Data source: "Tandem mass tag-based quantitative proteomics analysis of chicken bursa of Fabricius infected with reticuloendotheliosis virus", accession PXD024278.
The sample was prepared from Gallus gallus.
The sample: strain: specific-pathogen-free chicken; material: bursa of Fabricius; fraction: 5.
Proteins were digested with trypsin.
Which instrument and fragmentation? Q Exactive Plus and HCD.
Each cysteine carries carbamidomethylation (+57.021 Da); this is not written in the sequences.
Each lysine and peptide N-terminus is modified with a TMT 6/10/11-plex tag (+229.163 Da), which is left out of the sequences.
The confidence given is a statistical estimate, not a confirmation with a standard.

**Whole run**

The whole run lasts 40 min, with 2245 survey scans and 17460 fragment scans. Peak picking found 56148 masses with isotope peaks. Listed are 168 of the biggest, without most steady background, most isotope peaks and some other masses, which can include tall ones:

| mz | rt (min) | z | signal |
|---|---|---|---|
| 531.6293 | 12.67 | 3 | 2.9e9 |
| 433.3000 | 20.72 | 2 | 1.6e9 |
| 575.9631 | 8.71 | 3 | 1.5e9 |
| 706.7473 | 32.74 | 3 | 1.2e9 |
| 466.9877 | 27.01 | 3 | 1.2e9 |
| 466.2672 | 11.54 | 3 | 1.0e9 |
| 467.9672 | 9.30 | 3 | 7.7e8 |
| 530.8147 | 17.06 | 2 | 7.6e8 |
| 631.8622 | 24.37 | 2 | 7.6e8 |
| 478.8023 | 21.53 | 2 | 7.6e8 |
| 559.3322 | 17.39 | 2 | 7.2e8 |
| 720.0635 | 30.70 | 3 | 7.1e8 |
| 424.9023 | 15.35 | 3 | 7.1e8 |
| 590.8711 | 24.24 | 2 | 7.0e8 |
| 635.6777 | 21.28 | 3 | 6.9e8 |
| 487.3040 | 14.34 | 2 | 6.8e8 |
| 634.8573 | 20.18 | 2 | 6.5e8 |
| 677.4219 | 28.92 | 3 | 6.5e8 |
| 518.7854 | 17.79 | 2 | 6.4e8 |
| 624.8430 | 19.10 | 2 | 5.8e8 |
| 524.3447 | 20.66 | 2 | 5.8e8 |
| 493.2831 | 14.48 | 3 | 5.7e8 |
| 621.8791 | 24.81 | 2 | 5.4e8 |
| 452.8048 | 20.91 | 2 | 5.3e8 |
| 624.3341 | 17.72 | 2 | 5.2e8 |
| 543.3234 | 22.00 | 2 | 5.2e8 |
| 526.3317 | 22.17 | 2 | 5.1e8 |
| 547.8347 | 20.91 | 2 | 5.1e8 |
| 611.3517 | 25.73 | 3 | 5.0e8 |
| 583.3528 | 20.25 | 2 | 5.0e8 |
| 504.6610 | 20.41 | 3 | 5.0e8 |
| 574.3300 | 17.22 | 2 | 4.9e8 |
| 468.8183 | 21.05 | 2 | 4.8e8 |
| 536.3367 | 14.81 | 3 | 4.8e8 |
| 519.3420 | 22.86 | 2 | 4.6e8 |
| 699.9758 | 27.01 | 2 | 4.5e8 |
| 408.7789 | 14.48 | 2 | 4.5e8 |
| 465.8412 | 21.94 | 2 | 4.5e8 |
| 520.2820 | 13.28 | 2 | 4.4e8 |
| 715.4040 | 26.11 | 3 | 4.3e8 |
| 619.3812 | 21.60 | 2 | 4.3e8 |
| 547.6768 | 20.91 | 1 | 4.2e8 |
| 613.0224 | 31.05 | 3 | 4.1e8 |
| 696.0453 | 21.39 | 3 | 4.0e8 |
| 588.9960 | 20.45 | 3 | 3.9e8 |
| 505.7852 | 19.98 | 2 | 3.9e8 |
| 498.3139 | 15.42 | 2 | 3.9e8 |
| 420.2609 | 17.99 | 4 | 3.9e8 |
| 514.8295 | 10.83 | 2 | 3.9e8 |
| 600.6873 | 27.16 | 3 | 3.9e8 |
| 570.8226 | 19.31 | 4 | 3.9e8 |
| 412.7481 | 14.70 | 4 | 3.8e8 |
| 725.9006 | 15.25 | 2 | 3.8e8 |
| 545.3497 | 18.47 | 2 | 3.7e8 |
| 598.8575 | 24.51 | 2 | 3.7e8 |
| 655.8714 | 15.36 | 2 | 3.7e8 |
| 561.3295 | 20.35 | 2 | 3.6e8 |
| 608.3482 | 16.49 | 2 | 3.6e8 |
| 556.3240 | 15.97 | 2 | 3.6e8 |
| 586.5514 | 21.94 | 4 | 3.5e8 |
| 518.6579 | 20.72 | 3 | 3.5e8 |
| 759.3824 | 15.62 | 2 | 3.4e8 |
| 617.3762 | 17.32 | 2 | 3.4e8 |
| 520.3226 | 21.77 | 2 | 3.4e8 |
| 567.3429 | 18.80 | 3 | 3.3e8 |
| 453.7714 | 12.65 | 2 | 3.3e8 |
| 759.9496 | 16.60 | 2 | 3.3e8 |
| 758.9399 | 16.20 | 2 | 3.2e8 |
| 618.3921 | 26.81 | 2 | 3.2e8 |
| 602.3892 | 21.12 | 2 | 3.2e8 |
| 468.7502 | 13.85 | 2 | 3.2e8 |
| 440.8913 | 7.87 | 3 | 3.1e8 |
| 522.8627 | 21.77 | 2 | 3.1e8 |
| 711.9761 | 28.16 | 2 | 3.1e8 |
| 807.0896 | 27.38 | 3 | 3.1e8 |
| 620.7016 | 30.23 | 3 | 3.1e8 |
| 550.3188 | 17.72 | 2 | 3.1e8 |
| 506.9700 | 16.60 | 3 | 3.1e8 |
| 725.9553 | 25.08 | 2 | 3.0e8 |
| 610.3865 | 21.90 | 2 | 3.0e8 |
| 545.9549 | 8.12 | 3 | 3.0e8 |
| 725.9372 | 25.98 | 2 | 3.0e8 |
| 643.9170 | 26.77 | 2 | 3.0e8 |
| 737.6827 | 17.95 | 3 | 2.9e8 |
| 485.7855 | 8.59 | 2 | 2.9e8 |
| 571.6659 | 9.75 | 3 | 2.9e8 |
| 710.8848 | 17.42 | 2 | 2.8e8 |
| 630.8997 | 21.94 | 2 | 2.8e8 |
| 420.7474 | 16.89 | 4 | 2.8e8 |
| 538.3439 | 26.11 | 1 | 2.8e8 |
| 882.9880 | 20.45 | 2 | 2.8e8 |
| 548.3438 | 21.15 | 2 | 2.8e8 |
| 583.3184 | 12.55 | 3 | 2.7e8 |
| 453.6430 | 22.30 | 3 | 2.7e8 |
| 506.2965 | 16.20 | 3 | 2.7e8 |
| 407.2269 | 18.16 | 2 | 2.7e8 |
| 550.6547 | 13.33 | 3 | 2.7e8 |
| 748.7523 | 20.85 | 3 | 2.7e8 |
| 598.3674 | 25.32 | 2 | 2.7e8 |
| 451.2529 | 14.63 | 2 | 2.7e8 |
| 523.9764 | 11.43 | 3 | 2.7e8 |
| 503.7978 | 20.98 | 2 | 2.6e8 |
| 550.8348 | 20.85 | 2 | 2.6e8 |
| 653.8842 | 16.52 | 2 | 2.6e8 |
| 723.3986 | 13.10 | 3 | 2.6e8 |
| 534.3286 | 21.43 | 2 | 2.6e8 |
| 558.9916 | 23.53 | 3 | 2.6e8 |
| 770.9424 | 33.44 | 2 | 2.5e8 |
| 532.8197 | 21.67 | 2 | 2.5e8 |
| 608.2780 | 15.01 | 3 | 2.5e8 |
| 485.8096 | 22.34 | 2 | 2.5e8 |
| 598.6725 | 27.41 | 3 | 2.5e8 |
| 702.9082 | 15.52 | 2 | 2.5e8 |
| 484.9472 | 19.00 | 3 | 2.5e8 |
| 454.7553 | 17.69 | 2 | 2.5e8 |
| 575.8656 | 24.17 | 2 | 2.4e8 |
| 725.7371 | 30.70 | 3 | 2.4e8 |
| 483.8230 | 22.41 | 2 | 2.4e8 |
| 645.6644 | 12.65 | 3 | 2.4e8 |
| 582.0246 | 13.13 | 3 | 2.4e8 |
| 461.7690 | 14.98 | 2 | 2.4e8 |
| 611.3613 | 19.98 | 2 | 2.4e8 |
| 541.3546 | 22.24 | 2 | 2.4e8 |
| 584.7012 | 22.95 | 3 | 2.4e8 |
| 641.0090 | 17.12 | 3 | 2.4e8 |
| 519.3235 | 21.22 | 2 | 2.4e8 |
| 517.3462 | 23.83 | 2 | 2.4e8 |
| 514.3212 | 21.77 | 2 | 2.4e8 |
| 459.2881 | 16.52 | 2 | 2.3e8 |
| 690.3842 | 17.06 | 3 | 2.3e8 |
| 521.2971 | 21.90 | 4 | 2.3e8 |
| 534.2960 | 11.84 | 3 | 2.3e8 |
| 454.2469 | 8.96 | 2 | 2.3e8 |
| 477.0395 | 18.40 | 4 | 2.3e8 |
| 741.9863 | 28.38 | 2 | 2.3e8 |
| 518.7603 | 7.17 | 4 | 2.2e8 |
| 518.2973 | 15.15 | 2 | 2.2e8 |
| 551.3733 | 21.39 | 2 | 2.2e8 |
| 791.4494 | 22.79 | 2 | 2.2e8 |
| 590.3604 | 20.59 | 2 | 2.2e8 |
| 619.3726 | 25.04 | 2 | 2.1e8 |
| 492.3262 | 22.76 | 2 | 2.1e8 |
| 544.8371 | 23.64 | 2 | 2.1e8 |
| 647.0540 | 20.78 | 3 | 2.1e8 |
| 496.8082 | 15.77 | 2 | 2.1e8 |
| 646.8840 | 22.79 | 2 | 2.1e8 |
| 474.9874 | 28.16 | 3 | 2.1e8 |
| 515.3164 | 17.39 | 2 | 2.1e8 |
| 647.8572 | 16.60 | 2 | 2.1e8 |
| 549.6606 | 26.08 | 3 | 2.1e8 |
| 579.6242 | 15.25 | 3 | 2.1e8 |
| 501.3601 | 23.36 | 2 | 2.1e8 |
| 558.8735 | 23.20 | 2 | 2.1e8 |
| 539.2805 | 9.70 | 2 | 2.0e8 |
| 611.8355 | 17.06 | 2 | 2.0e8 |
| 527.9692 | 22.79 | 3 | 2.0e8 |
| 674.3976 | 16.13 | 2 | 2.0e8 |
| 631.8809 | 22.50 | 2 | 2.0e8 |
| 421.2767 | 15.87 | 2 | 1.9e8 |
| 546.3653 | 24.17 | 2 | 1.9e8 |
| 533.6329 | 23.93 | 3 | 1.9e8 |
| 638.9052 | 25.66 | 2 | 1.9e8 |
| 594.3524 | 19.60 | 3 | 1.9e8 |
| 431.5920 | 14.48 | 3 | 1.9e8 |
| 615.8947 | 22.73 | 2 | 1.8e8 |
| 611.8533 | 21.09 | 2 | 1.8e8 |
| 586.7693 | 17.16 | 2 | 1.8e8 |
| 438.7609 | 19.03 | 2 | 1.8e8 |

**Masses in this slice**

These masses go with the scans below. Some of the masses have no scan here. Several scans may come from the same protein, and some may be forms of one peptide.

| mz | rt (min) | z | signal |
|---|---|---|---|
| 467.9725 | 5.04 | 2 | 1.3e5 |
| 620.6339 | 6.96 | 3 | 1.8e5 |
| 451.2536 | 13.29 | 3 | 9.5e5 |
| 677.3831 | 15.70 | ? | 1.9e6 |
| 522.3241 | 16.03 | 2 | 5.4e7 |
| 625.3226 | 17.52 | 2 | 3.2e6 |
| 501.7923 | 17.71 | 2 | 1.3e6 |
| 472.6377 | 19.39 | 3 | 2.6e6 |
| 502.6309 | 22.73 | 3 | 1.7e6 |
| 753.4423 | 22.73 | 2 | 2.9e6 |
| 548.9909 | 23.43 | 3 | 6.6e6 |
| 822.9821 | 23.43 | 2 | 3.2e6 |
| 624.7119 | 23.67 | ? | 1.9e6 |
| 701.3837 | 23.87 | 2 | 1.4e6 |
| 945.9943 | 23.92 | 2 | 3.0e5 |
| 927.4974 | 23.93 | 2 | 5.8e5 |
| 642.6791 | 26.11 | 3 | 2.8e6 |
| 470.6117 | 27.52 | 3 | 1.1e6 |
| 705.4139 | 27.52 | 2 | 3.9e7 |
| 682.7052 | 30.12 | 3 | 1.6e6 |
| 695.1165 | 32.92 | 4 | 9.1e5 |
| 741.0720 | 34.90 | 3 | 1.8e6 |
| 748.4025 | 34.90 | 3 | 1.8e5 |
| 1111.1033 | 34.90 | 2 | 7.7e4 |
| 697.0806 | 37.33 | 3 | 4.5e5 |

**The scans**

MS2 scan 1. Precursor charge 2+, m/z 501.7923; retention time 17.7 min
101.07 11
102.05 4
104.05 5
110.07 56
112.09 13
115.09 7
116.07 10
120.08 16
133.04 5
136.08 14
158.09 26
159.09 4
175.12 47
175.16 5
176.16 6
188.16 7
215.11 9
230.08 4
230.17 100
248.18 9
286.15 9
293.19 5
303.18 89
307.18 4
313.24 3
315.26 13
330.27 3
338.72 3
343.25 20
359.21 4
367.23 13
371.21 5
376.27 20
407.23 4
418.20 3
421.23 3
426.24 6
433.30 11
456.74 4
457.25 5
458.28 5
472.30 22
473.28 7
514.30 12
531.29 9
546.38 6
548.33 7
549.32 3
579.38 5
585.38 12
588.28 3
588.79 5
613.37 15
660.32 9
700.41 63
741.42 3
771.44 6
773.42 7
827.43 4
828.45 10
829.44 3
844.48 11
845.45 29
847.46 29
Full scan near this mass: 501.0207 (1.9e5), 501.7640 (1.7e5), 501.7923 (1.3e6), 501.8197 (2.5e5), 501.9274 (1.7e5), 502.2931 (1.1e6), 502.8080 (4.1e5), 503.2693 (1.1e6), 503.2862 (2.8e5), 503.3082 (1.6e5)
Putative peptide: LELDAGR
Estimated probability: 0.99
Not ruled out: none close
Matched peaks:
- y1, 175.12
- y3, 303.18
- y4, 418.20
- y5, 531.29
- b1, 343.25
- b2, 472.30
- b3, 585.38
- b4, 700.41
- b5, 771.44
- y1-17, 158.09
- y2-17, 215.11
- y3-17, 286.15
- a1, 315.26
- immonium E, 102.05
- immonium R-17, 112.09
- tag ion, 230.17

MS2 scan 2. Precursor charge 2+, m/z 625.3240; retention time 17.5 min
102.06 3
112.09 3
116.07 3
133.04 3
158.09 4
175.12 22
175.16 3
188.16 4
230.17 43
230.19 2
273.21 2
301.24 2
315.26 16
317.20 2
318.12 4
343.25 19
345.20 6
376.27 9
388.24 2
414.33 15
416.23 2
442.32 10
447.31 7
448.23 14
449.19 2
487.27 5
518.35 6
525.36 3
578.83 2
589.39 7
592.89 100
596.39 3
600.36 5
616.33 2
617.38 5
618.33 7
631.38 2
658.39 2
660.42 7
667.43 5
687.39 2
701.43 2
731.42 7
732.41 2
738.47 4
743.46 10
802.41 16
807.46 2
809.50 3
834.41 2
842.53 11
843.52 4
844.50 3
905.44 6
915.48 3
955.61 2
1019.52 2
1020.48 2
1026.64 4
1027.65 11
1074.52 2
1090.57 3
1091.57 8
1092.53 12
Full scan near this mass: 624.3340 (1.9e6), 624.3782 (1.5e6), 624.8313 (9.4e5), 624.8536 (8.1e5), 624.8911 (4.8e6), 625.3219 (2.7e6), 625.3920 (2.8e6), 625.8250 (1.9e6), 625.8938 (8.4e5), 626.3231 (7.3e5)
Putative peptide: DAALSDLCR
Estimated probability: 0.99
Not ruled out: none close
Matched peaks:
- y1, 175.12
- y3, 448.23
- y7, 834.41
- y8, 905.44
- b1, 345.20
- b2, 416.23
- b3, 487.27
- b4, 600.36
- b5, 687.39
- b6, 802.41
- b7, 915.48
- y1-17, 158.09
- y2-17, 318.12
- a1, 317.20
- a2, 388.24
- precursor-18^2+, 616.33
- immonium R-17, 112.09
- immonium C(cam), 133.04
- tag ion, 230.17

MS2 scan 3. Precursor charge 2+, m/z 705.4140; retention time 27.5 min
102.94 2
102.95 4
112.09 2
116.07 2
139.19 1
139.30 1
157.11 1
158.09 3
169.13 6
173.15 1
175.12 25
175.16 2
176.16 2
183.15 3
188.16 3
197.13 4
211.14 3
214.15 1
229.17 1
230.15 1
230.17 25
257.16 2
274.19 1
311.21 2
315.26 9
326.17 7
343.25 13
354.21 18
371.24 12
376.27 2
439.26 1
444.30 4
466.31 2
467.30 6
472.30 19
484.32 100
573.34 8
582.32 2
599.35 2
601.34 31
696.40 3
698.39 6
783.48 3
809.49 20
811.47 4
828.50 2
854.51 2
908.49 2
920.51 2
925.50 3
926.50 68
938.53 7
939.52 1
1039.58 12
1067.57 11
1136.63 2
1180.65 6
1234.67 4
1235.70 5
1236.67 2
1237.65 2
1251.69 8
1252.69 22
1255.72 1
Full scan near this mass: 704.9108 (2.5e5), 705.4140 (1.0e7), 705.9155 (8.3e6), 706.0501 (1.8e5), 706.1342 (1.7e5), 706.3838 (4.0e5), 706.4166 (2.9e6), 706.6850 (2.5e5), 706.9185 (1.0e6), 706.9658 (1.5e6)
Putative peptide: LEEPIDLPVR
Estimated probability: 0.99
Not ruled out: none close
Matched peaks:
- y1, 175.12
- y2, 274.19
- y3, 371.24
- y4, 484.32
- y5, 599.35
- y7, 809.49
- y8, 938.53
- y9, 1067.57
- b1, 343.25
- b2, 472.30
- b3, 601.34
- b4, 698.39
- b5, 811.47
- b6, 926.50
- b7, 1039.58
- b9, 1235.70
- y1-18, 157.11
- y1-17, 158.09
- y2-17, 257.16
- y3-17, 354.21
- y4-18, 466.31
- y4-17, 467.30
- y5-17, 582.32
- b6-18, 908.49
- a1, 315.26
- a2, 444.30
- a3, 573.34
- a5, 783.48
- precursor-18^2+, 696.40
- int. PV-28, 169.13
- int. PI-28, 183.15
- int. PV, 197.13
- int. PI, 211.14
- int. PID, 326.17
- int. PIDL, 439.26
- immonium R-17, 112.09
- tag ion, 230.17

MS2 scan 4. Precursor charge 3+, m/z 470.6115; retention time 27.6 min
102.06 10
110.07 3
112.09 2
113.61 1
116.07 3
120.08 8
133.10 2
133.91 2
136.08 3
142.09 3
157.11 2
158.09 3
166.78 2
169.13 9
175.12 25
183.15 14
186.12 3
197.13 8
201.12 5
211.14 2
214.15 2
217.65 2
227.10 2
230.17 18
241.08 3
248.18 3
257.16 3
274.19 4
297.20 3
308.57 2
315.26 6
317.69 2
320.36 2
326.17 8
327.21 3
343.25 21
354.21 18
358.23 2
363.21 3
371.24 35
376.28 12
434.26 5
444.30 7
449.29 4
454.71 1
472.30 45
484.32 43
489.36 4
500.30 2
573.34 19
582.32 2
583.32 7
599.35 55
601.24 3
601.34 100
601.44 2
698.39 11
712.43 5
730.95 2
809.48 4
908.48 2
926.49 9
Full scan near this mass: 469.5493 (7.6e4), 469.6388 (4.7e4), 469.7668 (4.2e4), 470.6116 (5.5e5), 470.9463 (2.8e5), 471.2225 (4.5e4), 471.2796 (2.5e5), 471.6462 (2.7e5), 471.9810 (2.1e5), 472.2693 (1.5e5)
The same neutral mass as scan 3, at another charge and at about the same time. Recurring here: that scan's b3, b4, y1, y2, y3, y4, y5 and y7.
Putative peptide: LEEPIDLPVR
Estimated probability: 0.99
Not ruled out: none close
Matched peaks:
- y1, 175.12
- y2, 274.19
- y3, 371.24
- y3^2+, 186.12
- y4, 484.32
- y5, 599.35
- y6, 712.43
- y7, 809.48
- b1, 343.25
- b2, 472.30
- b3, 601.34
- b4, 698.39
- y1-18, 157.11
- y1-17, 158.09
- y2-17, 257.16
- y3-17, 354.21
- y5-17, 582.32
- b3-18, 583.32
- b6-18, 908.48
- a1, 315.26
- a2, 444.30
- a3, 573.34
- int. PV-28, 169.13
- int. PI-28, 183.15
- int. PV, 197.13
- int. PI, 211.14
- int. EP, 227.10
- int. PID, 326.17
- immonium E, 102.06
- immonium R-17, 112.09
- tag ion, 230.17

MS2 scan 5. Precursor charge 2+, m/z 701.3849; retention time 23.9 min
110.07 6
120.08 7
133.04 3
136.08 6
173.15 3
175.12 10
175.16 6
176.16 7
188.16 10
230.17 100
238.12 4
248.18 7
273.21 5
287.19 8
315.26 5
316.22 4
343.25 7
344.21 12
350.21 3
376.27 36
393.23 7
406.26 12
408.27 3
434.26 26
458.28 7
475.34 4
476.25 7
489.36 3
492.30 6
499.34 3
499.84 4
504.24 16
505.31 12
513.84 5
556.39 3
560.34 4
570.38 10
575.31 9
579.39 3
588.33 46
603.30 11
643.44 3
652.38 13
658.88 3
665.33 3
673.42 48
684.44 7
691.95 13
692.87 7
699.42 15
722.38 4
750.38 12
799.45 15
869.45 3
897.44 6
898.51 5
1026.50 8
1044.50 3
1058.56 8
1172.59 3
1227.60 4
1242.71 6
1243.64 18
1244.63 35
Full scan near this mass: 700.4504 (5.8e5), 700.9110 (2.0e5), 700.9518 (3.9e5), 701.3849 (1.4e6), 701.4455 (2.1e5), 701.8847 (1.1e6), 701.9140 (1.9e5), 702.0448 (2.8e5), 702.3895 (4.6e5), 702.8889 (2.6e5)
Putative peptide: NCVFFEK
Estimated probability: 0.99
Not ruled out: none close
Matched peaks:
- y1, 376.27
- y2, 505.31
- y3, 652.38
- y4, 799.45
- y5, 898.51
- y6, 1058.56
- b1, 344.21
- b2, 504.24
- b4, 750.38
- b5, 897.44
- b6, 1026.50
- a1, 316.22
- a2, 476.25
- a3, 575.31
- a4, 722.38
- a5, 869.45
- precursor-17^2+, 692.87
- immonium F, 120.08
- immonium C(cam), 133.04
- tag ion, 230.17

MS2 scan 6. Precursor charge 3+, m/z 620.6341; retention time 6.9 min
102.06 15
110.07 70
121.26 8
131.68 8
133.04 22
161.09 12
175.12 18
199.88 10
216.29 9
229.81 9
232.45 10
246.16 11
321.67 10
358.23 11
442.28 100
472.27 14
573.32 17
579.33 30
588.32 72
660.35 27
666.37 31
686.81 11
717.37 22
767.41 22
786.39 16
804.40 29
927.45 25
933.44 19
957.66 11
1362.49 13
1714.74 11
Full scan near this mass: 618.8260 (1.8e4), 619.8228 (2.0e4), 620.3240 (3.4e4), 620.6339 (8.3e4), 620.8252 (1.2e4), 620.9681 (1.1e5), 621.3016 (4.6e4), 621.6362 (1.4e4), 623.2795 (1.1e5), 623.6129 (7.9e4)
Putative peptide: QNTSGSECTSHPVAR
Estimated probability: 0.99
Not ruled out: none close
Matched peaks:
- y1, 175.12
- y2, 246.16
- y4, 442.28
- y5, 579.33
- y6, 666.37
- y7, 767.41
- y8, 927.45
- b1, 358.23
- b2, 472.27
- b3, 573.32
- b4, 660.35
- b5, 717.37
- b6, 804.40
- b7, 933.44
- b6-18, 786.39
- immonium E, 102.06
- immonium H, 110.07
- immonium C(cam), 133.04

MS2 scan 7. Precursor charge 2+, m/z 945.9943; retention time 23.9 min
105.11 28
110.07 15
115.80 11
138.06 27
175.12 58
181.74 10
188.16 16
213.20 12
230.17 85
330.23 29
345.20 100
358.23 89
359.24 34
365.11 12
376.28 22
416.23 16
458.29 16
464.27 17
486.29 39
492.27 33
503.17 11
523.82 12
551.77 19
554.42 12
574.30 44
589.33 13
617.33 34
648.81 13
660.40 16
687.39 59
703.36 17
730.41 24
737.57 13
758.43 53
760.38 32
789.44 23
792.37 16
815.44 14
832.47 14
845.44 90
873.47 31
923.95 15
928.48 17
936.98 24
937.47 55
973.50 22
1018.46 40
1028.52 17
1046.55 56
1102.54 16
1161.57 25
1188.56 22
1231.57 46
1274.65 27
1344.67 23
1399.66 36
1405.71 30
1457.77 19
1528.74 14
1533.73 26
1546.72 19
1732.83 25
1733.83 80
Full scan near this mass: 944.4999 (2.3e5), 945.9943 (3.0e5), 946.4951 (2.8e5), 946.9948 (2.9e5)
Putative peptide: QQMLDQEELLASTR
Estimated probability: 0.99
Not ruled out: none close
Matched peaks:
- y1, 175.12
- y6, 660.40
- y7, 789.44
- y9, 1046.55
- y10, 1161.57
- y11, 1274.65
- y12, 1405.71
- y12^2+, 703.36
- y13, 1533.73
- b1, 358.23
- b2, 486.29
- b3, 617.33
- b4, 730.41
- b5, 845.44
- b6, 973.50
- b7, 1102.54
- b8, 1231.57
- b9, 1344.67
- b10, 1457.77
- y4-18, 416.23
- y9-18, 1028.52
- a1, 330.23
- a2, 458.29
- a3, 589.33
- precursor-18^2+, 936.98
- precursor-17^2+, 937.47
- tag ion, 230.17

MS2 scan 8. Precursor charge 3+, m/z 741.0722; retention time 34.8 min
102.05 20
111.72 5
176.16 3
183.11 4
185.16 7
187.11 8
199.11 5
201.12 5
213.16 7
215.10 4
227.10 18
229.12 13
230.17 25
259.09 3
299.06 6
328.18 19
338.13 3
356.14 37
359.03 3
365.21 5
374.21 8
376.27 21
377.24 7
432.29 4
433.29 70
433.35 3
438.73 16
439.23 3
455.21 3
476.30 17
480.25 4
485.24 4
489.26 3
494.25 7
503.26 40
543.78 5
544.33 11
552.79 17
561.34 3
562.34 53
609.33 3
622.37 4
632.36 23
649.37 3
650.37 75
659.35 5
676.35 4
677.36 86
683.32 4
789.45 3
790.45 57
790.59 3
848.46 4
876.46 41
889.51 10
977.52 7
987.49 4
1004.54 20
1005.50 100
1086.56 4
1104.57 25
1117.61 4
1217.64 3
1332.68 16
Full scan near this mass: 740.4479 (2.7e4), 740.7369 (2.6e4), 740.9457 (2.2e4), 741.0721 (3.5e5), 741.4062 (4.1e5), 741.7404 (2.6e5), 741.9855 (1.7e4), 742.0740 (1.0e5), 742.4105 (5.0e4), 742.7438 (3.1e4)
Putative peptide: FVSSPEEVLDVIDEGK
Estimated probability: 0.99
Not ruled out: none close
Matched peaks:
- y1, 376.27
- y2, 433.29
- y3, 562.34
- y4, 677.36
- y5, 790.45
- y6, 889.51
- y7, 1004.54
- b1, 377.24
- b2, 476.30
- b4, 650.37
- b6, 876.46
- b7, 1005.50
- b8, 1104.57
- b9, 1217.64
- b10, 1332.68
- y3-18, 544.33
- y4-18, 659.35
- b4-18, 632.36
- b7-18, 987.49
- b8-18, 1086.56
- a4, 622.37
- a6, 848.46
- int. VL-28, 185.16
- int. VS, 187.11
- int. PE-28, 199.11
- int. EV-28, 201.12
- int. VL, 213.16
- int. DV, 215.10
- int. PE, 227.10
- int. EV, 229.12
- int. EE, 259.09
- int. VLD, 328.18
- int. PEE-18, 338.13
- int. PEE, 356.14
- int. PEEV, 455.21
- int. PEEVLD, 683.32
- immonium E, 102.05
- tag ion, 230.17

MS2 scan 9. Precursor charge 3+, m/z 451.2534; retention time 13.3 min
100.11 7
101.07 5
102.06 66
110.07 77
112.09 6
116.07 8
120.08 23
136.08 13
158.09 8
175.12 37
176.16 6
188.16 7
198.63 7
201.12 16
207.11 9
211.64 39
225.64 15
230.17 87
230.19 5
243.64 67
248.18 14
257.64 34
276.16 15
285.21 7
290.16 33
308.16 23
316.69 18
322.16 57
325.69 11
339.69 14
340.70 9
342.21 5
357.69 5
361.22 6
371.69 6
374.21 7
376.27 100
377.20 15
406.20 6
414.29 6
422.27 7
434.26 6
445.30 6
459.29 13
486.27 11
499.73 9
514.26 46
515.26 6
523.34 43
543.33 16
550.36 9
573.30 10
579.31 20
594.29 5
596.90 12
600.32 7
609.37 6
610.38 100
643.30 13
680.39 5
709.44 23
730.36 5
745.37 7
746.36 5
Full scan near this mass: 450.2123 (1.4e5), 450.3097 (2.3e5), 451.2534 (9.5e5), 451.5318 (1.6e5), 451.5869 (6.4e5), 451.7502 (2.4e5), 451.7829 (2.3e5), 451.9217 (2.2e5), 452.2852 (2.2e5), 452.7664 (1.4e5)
Putative peptide: M[Oxidation]HEVSFK
Estimated probability: 0.99
Not ruled out: none close
Matched peaks:
- y1, 376.27
- y2, 523.34
- y3, 610.38
- y4, 709.44
- b1, 377.20
- b2, 514.26
- b2^2+, 257.64
- b3, 643.30
- b3^2+, 322.16
- b4^2+, 371.69
- b3-64, 579.31
- b5-18^2+, 406.20
- a2, 486.27
- immonium E, 102.06
- immonium H, 110.07
- immonium F, 120.08
- tag ion, 230.17

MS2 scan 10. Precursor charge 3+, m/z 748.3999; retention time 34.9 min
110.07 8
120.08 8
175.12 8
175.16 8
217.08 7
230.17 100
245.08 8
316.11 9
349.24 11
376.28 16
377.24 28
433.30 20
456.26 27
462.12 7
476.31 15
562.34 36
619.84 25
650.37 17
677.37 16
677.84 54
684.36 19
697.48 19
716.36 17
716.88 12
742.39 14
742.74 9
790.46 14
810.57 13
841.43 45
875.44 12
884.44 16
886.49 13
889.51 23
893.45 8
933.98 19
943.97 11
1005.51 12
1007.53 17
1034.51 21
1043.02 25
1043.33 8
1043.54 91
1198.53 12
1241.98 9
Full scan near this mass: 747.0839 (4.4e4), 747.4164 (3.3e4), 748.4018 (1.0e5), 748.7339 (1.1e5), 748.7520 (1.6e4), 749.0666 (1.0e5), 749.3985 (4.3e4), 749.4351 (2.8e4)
Relative to scan 8, this peptide measures about 21.98 Da heavier. Recurring here: scan 8's b4, b7, y1, y2, y3, y4, y5 and y6.
Putative peptide: FVSSPEEVLDVIDEGK and a sodium ion in place of a proton (+21.982 Da), position not fixed by the fragments
Estimated probability: 0.90
Not ruled out: none close
Matched peaks:
- y1, 376.28
- y2, 433.30
- y3, 562.34
- y4, 677.37
- y5, 790.46
- y6, 889.51
- y9^2+, 619.84
- y10^2+, 684.36
- y14^2+, 884.44
- y15^2+, 933.98
- b1, 377.24
- b2, 476.31
- b4, 650.37
- b7, 1005.51
- y14-18^2+, 875.44
- a1, 349.24
- precursor-18^3+, 742.39
- precursor-17^3+, 742.74
- immonium F, 120.08
- tag ion, 230.17

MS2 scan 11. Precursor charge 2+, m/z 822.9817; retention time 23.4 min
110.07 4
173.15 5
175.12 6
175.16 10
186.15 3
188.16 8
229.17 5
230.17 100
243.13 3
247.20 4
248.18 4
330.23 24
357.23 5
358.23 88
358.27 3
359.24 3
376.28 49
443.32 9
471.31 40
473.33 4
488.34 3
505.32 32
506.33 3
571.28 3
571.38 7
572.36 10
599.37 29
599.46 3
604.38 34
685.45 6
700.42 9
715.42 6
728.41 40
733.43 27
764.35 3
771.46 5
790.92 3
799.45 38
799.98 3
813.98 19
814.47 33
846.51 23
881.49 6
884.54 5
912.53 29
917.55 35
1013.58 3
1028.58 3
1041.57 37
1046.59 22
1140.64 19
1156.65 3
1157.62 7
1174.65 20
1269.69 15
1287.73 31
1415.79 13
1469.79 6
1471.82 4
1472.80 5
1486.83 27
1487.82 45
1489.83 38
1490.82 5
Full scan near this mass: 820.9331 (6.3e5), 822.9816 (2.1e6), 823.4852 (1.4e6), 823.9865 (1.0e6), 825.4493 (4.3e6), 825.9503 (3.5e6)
Putative peptide: QLQEALEVEK
Estimated probability: 0.99
Not ruled out: none close
Matched peaks:
- y1, 376.28
- y2, 505.32
- y3, 604.38
- y4, 733.43
- y5, 846.51
- y6, 917.55
- y7, 1046.59
- y8, 1174.65
- y9, 1287.73
- b1, 358.23
- b2, 471.31
- b3, 599.37
- b4, 728.41
- b5, 799.45
- b6, 912.53
- b7, 1041.57
- b8, 1140.64
- b9, 1269.69
- y4-18, 715.42
- y7-18, 1028.58
- y8-18, 1156.65
- y8-17, 1157.62
- a1, 330.23
- a2, 443.32
- a3, 571.38
- a4, 700.42
- a5, 771.46
- a6, 884.54
- a7, 1013.58
- precursor-18^2+, 813.98
- precursor-17^2+, 814.47
- int. LE, 243.13
- tag ion, 230.17

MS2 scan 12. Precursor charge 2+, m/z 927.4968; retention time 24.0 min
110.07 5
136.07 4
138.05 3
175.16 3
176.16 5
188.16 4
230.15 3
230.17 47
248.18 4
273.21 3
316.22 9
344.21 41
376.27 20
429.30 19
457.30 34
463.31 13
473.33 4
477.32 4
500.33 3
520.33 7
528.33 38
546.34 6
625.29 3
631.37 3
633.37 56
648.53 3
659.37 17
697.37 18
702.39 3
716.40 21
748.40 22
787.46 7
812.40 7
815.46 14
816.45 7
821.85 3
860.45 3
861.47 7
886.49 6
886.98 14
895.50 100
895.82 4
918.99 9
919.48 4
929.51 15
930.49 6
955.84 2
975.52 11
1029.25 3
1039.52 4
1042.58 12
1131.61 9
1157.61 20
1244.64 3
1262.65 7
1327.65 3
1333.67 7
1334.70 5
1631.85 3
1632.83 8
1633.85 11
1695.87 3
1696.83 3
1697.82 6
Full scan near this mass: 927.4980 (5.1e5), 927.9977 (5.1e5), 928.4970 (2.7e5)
Putative peptide: NIAMGVNLN[Deamidated]SM[Oxidation]SK
Estimated probability: 0.99
Not ruled out: none close
Matched peaks:
- y1, 376.27
- y2, 463.31
- y4, 697.37
- y5, 812.40
- y7, 1039.52
- b1, 344.21
- b2, 457.30
- b3, 528.33
- b4, 659.37
- b5, 716.40
- b6, 815.46
- b7, 929.51
- b8, 1042.58
- b9, 1157.61
- b10, 1244.64
- y3-64, 546.34
- y4-64, 633.37
- y5-64, 748.40
- y7-64, 975.52
- y9-64, 1131.61
- a1, 316.22
- a2, 429.30
- a4, 631.37
- a6, 787.46
- precursor-64^2+, 895.50
- tag ion, 230.17

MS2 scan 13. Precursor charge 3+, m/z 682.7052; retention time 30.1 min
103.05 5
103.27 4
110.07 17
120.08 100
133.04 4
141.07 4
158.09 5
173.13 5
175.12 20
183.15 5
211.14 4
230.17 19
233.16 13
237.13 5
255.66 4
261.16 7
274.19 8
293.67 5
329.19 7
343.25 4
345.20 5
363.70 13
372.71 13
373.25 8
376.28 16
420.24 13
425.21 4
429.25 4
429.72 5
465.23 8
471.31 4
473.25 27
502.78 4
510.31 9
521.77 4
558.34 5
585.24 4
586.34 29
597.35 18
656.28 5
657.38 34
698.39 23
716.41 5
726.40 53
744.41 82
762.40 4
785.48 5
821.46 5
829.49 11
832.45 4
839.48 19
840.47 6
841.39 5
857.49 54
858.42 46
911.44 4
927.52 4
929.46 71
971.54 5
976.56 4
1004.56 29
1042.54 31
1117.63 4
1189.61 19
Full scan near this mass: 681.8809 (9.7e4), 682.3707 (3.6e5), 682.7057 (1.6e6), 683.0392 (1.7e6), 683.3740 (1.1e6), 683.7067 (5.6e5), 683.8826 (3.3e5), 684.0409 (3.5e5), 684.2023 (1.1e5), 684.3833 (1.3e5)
Putative peptide: DQLASIFLACTSHVVR
Estimated probability: 0.99
Not ruled out: none close
Matched peaks:
- y1, 175.12
- y2, 274.19
- y3, 373.25
- y4, 510.31
- y4^2+, 255.66
- y5, 597.35
- y6, 698.39
- y7, 858.42
- y7^2+, 429.72
- y8, 929.46
- y8^2+, 465.23
- y9, 1042.54
- y9^2+, 521.77
- y10, 1189.61
- b1, 345.20
- b2, 473.25
- b3, 586.34
- b4, 657.38
- b5, 744.41
- b6, 857.49
- b7, 1004.56
- b8, 1117.63
- y1-17, 158.09
- y7-17, 841.39
- b5-18, 726.40
- b6-18, 839.48
- b6-17, 840.47
- a3, 558.34
- a5, 716.41
- a6, 829.49
- int. IF-28, 233.16
- int. HV, 237.13
- int. IF, 261.16
- int. TSHV, 425.21
- immonium H, 110.07
- immonium F, 120.08
- immonium C(cam), 133.04
- tag ion, 230.17

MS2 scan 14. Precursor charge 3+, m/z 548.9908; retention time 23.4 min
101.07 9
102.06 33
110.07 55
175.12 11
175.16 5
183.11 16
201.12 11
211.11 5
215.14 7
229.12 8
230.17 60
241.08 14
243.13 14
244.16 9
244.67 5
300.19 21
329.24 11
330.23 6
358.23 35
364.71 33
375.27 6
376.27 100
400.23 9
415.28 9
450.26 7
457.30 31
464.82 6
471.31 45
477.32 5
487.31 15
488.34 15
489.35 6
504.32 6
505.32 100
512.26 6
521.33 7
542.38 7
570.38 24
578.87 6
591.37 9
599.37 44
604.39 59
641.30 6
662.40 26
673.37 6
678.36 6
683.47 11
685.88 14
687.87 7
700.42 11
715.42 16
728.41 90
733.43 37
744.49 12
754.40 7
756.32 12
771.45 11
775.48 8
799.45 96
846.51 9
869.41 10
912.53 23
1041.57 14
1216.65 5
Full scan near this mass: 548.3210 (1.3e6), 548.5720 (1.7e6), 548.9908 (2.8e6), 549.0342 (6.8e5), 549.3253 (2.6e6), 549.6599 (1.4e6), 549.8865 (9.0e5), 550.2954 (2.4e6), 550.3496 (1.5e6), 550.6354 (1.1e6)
The same neutral mass as scan 11, at another charge and at about the same time. The peaks in common include scan 11's b5, b6, b7, y1, y2, y3, y4 and y5.
Putative peptide: QLQEALEVEK
Estimated probability: 0.99
Not ruled out: none close
Matched peaks:
- y1, 376.27
- y2, 505.32
- y3, 604.39
- y4, 733.43
- y5, 846.51
- b1, 358.23
- b2, 471.31
- b3, 599.37
- b4, 728.41
- b5, 799.45
- b6, 912.53
- b7, 1041.57
- y2-18, 487.31
- y2-18^2+, 244.16
- y4-18, 715.42
- a1, 330.23
- a4, 700.42
- a5, 771.45
- int. EV-28, 201.12
- int. EV-18, 211.11
- int. LE-28, 215.14
- int. EV, 229.12
- int. LE, 243.13
- immonium Q, 101.07
- immonium E, 102.06
- tag ion, 230.17

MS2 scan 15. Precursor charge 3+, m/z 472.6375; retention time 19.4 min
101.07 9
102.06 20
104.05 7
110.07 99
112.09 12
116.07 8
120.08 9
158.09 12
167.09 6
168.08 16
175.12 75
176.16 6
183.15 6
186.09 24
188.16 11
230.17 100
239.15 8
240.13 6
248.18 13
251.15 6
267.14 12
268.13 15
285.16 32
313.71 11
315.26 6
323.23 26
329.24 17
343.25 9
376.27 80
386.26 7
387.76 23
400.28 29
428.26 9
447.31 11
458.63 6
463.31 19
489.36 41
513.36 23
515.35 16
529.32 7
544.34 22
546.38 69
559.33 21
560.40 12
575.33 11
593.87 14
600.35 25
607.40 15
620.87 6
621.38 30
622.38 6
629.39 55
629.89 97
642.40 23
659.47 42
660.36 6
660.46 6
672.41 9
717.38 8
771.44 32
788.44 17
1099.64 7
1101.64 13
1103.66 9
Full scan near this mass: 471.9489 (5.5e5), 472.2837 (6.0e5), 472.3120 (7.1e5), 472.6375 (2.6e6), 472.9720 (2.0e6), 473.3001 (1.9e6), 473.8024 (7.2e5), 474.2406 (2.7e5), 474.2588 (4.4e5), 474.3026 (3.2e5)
Putative peptide: VALEEIKR
Estimated probability: 0.85
Not ruled out: none close
Matched peaks:
- y1, 175.12
- y3^2+, 323.23
- y4^2+, 387.76
- y7^2+, 544.34
- b1, 329.24
- b2, 400.28
- b3, 513.36
- b4, 642.40
- b5, 771.44
- y1-17, 158.09
- y2-17, 515.35
- immonium E, 102.06
- immonium R-17, 112.09
- tag ion, 230.17

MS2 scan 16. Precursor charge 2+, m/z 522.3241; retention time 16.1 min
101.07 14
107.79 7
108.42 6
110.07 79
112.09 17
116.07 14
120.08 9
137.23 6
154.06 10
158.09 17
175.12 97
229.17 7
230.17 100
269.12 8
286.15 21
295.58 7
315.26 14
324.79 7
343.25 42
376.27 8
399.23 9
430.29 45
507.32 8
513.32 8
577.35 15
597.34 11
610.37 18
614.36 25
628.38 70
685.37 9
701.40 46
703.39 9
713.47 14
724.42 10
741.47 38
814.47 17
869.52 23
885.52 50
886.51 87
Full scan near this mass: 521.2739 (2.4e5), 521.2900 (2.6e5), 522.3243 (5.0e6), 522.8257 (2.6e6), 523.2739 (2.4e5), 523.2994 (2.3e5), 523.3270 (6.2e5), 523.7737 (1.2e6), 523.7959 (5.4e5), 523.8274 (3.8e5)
Putative peptide: LSPTLQR
Estimated probability: 0.70
Not ruled out: none close
Matched peaks:
- y1, 175.12
- y5, 614.36
- y6, 701.40
- b1, 343.25
- b2, 430.29
- b4, 628.38
- b5, 741.47
- b6, 869.52
- y1-17, 158.09
- y2-17, 286.15
- y3-17, 399.23
- y5-17, 597.34
- b4-18, 610.37
- a1, 315.26
- a5, 713.47
- precursor-18^2+, 513.32
- immonium Q, 101.07
- immonium R-17, 112.09
- tag ion, 230.17

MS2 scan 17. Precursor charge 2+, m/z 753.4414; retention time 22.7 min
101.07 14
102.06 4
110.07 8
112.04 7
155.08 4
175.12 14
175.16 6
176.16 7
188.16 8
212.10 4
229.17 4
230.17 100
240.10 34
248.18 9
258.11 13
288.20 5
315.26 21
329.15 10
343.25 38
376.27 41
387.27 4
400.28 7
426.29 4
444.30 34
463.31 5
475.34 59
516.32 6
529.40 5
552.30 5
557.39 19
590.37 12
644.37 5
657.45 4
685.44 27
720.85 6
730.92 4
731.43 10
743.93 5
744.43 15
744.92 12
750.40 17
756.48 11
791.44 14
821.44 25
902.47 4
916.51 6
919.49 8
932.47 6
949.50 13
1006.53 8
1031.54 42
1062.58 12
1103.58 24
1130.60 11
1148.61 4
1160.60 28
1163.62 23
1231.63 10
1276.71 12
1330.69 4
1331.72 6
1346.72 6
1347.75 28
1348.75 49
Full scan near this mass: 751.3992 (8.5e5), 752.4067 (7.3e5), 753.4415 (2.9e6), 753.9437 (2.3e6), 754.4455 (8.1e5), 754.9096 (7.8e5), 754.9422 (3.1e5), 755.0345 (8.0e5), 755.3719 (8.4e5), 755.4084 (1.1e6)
Putative peptide: LTLQACDVK
Estimated probability: 0.99
Not ruled out: none close
Matched peaks:
- y1, 376.27
- y2, 475.34
- y3, 590.37
- y4, 750.40
- y5, 821.44
- y6, 949.50
- y7, 1062.58
- y8, 1163.62
- b1, 343.25
- b2, 444.30
- b3, 557.39
- b4, 685.44
- b5, 756.48
- b6, 916.51
- b7, 1031.54
- b8, 1130.60
- y6-17, 932.47
- b2-18, 426.29
- a1, 315.26
- a3, 529.40
- a4, 657.45
- precursor-18^2+, 744.43
- precursor-17^2+, 744.92
- immonium Q, 101.07
- tag ion, 230.17

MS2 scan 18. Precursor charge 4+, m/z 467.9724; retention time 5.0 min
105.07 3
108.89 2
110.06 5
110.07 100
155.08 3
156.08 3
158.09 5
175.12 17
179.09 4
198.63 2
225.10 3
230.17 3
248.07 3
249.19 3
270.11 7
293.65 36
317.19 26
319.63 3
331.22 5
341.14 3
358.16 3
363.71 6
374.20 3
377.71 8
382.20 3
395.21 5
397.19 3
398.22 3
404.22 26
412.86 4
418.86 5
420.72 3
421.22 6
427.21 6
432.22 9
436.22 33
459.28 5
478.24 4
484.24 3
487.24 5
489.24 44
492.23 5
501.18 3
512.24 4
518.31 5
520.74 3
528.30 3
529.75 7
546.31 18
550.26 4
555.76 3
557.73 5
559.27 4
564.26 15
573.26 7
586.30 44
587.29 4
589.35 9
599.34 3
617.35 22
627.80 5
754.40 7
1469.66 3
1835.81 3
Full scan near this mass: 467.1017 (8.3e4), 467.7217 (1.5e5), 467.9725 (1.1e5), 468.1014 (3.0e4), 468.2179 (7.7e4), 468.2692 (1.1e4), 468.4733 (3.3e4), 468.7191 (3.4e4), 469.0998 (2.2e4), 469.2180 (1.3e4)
Putative peptide: TQSAHSCGSHPGDAAR via the M+1 peak
Estimated probability: 0.99
Not ruled out: none close
Matched peaks:
- y1, 175.12
- y3, 317.19
- y4, 432.22
- y5, 489.24
- y6, 586.30
- y6^2+, 293.65
- y11^2+, 557.73
- b1, 331.22
- b2, 459.28
- b3, 546.31
- b4, 617.35
- b5, 754.40
- b5^2+, 377.71
- b6^2+, 421.22
- b8^2+, 529.75
- b9^2+, 573.26
- y1-17, 158.09
- b4-18, 599.34
- b7-18^2+, 492.23
- b8-18^2+, 520.74
- b9-18^2+, 564.26
- a3, 518.31
- a4, 589.35
- int. PG, 155.08
- int. HS, 225.10
- int. SC, 248.07
- int. PGD, 270.11
- int. PGDA, 341.14
- immonium H, 110.07
- tag ion, 230.17

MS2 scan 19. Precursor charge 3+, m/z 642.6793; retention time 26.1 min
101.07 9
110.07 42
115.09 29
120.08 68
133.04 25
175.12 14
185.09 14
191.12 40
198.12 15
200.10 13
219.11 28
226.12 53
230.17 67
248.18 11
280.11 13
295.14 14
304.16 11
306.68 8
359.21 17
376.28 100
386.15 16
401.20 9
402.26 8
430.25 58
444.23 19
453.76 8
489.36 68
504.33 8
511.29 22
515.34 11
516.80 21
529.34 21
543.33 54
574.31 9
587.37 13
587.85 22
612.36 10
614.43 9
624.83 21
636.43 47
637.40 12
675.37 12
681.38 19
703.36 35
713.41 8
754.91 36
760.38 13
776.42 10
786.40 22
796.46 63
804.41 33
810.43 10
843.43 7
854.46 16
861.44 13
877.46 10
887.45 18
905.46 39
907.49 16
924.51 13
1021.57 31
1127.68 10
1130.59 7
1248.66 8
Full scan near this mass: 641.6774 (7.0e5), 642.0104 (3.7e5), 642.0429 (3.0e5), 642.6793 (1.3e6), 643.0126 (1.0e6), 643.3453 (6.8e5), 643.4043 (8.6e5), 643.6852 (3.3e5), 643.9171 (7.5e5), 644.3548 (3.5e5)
Putative peptide: EAICTTPQCFLK
Estimated probability: 0.99
Not ruled out: none close
Matched peaks:
- y1, 376.28
- y2, 489.36
- y3, 636.43
- y4, 796.46
- y5, 924.51
- y6, 1021.57
- y6^2+, 511.29
- b1, 359.21
- b2, 430.25
- b3, 543.33
- b4, 703.36
- b5, 804.41
- b6, 905.46
- y5-17, 907.49
- b5-18, 786.40
- b6-18, 887.45
- a2, 402.26
- a3, 515.34
- a4, 675.37
- a6, 877.46
- int. PQ-28, 198.12
- int. PQ, 226.12
- int. PQC, 386.15
- immonium Q, 101.07
- immonium F, 120.08
- immonium C(cam), 133.04
- tag ion, 230.17

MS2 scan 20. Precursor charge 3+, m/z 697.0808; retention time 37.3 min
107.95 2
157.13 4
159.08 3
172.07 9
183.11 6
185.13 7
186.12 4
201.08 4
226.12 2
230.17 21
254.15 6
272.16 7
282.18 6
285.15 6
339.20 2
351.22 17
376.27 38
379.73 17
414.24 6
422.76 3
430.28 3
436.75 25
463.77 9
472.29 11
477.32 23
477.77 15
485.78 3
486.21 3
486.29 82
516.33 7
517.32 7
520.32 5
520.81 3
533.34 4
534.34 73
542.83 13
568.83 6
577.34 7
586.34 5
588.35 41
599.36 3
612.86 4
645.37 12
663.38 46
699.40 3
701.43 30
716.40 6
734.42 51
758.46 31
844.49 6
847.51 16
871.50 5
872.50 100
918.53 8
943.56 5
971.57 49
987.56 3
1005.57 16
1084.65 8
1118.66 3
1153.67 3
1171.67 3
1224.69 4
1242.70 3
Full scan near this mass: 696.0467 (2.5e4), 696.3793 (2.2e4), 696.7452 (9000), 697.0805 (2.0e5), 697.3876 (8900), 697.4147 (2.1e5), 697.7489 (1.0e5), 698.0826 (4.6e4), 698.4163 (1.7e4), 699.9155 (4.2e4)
Putative peptide: SLSALGNVISALAEGTK
Estimated probability: 0.99
Not ruled out: none close
Matched peaks:
- y1, 376.27
- y2, 477.32
- y3, 534.34
- y4, 663.38
- y5, 734.42
- y6, 847.51
- y7, 918.53
- y8, 1005.57
- y9, 1118.66
- b2, 430.28
- b3, 517.32
- b4, 588.35
- b5, 701.43
- b6, 758.46
- b7, 872.50
- b8, 971.57
- b9, 1084.65
- b10, 1171.67
- y3-18, 516.33
- y4-18, 645.37
- y5-18, 716.40
- y8-18, 987.56
- b10-18, 1153.67
- int. AL-28, 157.13
- int. SA, 159.08
- int. GN, 172.07
- int. AL, 185.13
- int. AE, 201.08
- int. LSA-18, 254.15
- int. LSA, 272.16
- int. LGN, 285.15
- tag ion, 230.17

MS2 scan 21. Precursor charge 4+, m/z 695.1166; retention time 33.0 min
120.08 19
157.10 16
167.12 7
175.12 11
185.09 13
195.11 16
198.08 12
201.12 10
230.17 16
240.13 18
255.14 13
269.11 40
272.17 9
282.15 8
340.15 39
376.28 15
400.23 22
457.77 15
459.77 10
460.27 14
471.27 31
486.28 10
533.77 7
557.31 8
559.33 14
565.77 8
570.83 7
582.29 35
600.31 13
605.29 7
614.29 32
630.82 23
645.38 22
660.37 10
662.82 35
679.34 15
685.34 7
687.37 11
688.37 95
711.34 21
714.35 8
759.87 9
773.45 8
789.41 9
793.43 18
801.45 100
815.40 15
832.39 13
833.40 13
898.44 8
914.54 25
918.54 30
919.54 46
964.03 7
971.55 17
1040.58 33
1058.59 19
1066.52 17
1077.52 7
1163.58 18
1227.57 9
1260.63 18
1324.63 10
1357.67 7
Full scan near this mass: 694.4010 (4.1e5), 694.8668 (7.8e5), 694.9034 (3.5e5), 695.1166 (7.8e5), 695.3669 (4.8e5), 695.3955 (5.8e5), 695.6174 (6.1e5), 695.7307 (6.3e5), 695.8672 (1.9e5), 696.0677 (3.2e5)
Putative peptide: no peptide assigned

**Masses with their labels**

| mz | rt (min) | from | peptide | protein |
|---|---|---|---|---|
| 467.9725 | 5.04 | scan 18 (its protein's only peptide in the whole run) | TQSAHSCGSHPGDAAR via the M+1 peak | FAM179B (rests on one peptide) |
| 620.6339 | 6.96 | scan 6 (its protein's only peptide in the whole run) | QNTSGSECTSHPVAR | DENND4A (rests on one peptide) |
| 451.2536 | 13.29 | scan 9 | M[Oxidation]HEVSFK | KIF5C |
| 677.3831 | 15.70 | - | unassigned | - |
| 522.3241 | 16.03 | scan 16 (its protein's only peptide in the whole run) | LSPTLQR (uncertain) | USP14, if the peptide is right (rests on one peptide) |
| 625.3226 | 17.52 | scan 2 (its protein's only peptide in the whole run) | DAALSDLCR | PAPD5 (rests on one peptide) |
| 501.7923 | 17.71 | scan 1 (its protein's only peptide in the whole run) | LELDAGR | NRXN1 (rests on one peptide) |
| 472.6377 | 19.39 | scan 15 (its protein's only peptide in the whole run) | VALEEIKR | NOL12 (rests on one peptide) |
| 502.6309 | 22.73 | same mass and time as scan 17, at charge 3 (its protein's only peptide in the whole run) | LTLQACDVK | ZZEF1 (rests on one peptide) |
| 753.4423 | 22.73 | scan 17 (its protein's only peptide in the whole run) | LTLQACDVK | ZZEF1 (rests on one peptide) |
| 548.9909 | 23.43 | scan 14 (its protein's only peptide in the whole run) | QLQEALEVEK | SWAP70 (rests on one peptide) |
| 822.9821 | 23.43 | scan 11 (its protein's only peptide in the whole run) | QLQEALEVEK | SWAP70 (rests on one peptide) |
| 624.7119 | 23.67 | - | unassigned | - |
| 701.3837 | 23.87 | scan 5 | NCVFFEK | OXNAD1 |
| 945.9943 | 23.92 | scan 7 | QQMLDQEELLASTR | KIF5C |
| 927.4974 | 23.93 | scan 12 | NIAMGVNLN[Deamidated]SM[Oxidation]SK | PCNA |
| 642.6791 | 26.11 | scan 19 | EAICTTPQCFLK | DDX52 |
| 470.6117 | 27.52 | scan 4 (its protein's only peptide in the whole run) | LEEPIDLPVR | DSG2 (rests on one peptide) |
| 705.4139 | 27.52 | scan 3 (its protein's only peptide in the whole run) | LEEPIDLPVR | DSG2 (rests on one peptide) |
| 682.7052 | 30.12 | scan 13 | DQLASIFLACTSHVVR | DDX52 |
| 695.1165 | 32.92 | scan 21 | unassigned | - |
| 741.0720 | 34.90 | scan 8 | FVSSPEEVLDVIDEGK | KIF5C |
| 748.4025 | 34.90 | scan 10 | FVSSPEEVLDVIDEGK, carrying a sodium ion in place of a proton (+21.982 Da) at an undetermined site | KIF5C |
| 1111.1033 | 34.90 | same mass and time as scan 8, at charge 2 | FVSSPEEVLDVIDEGK | KIF5C |
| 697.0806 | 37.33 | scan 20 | SLSALGNVISALAEGTK | KIF5C |

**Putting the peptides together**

- Scans 7, 8, 9, 10 and 20: 4 peptides of Kinesin-like protein (KIF5C, A0A8V0Y2L6). These scans cover residues 173-188, 258-274, 447-460 and 677-683 of its 977 residues.
- Scans 13 and 19: 2 peptides of Probable ATP-dependent RNA helicase DDX52 (DDX52, Q5F3Y6). These scans cover residues 327-342 and 558-569 of its 603 residues.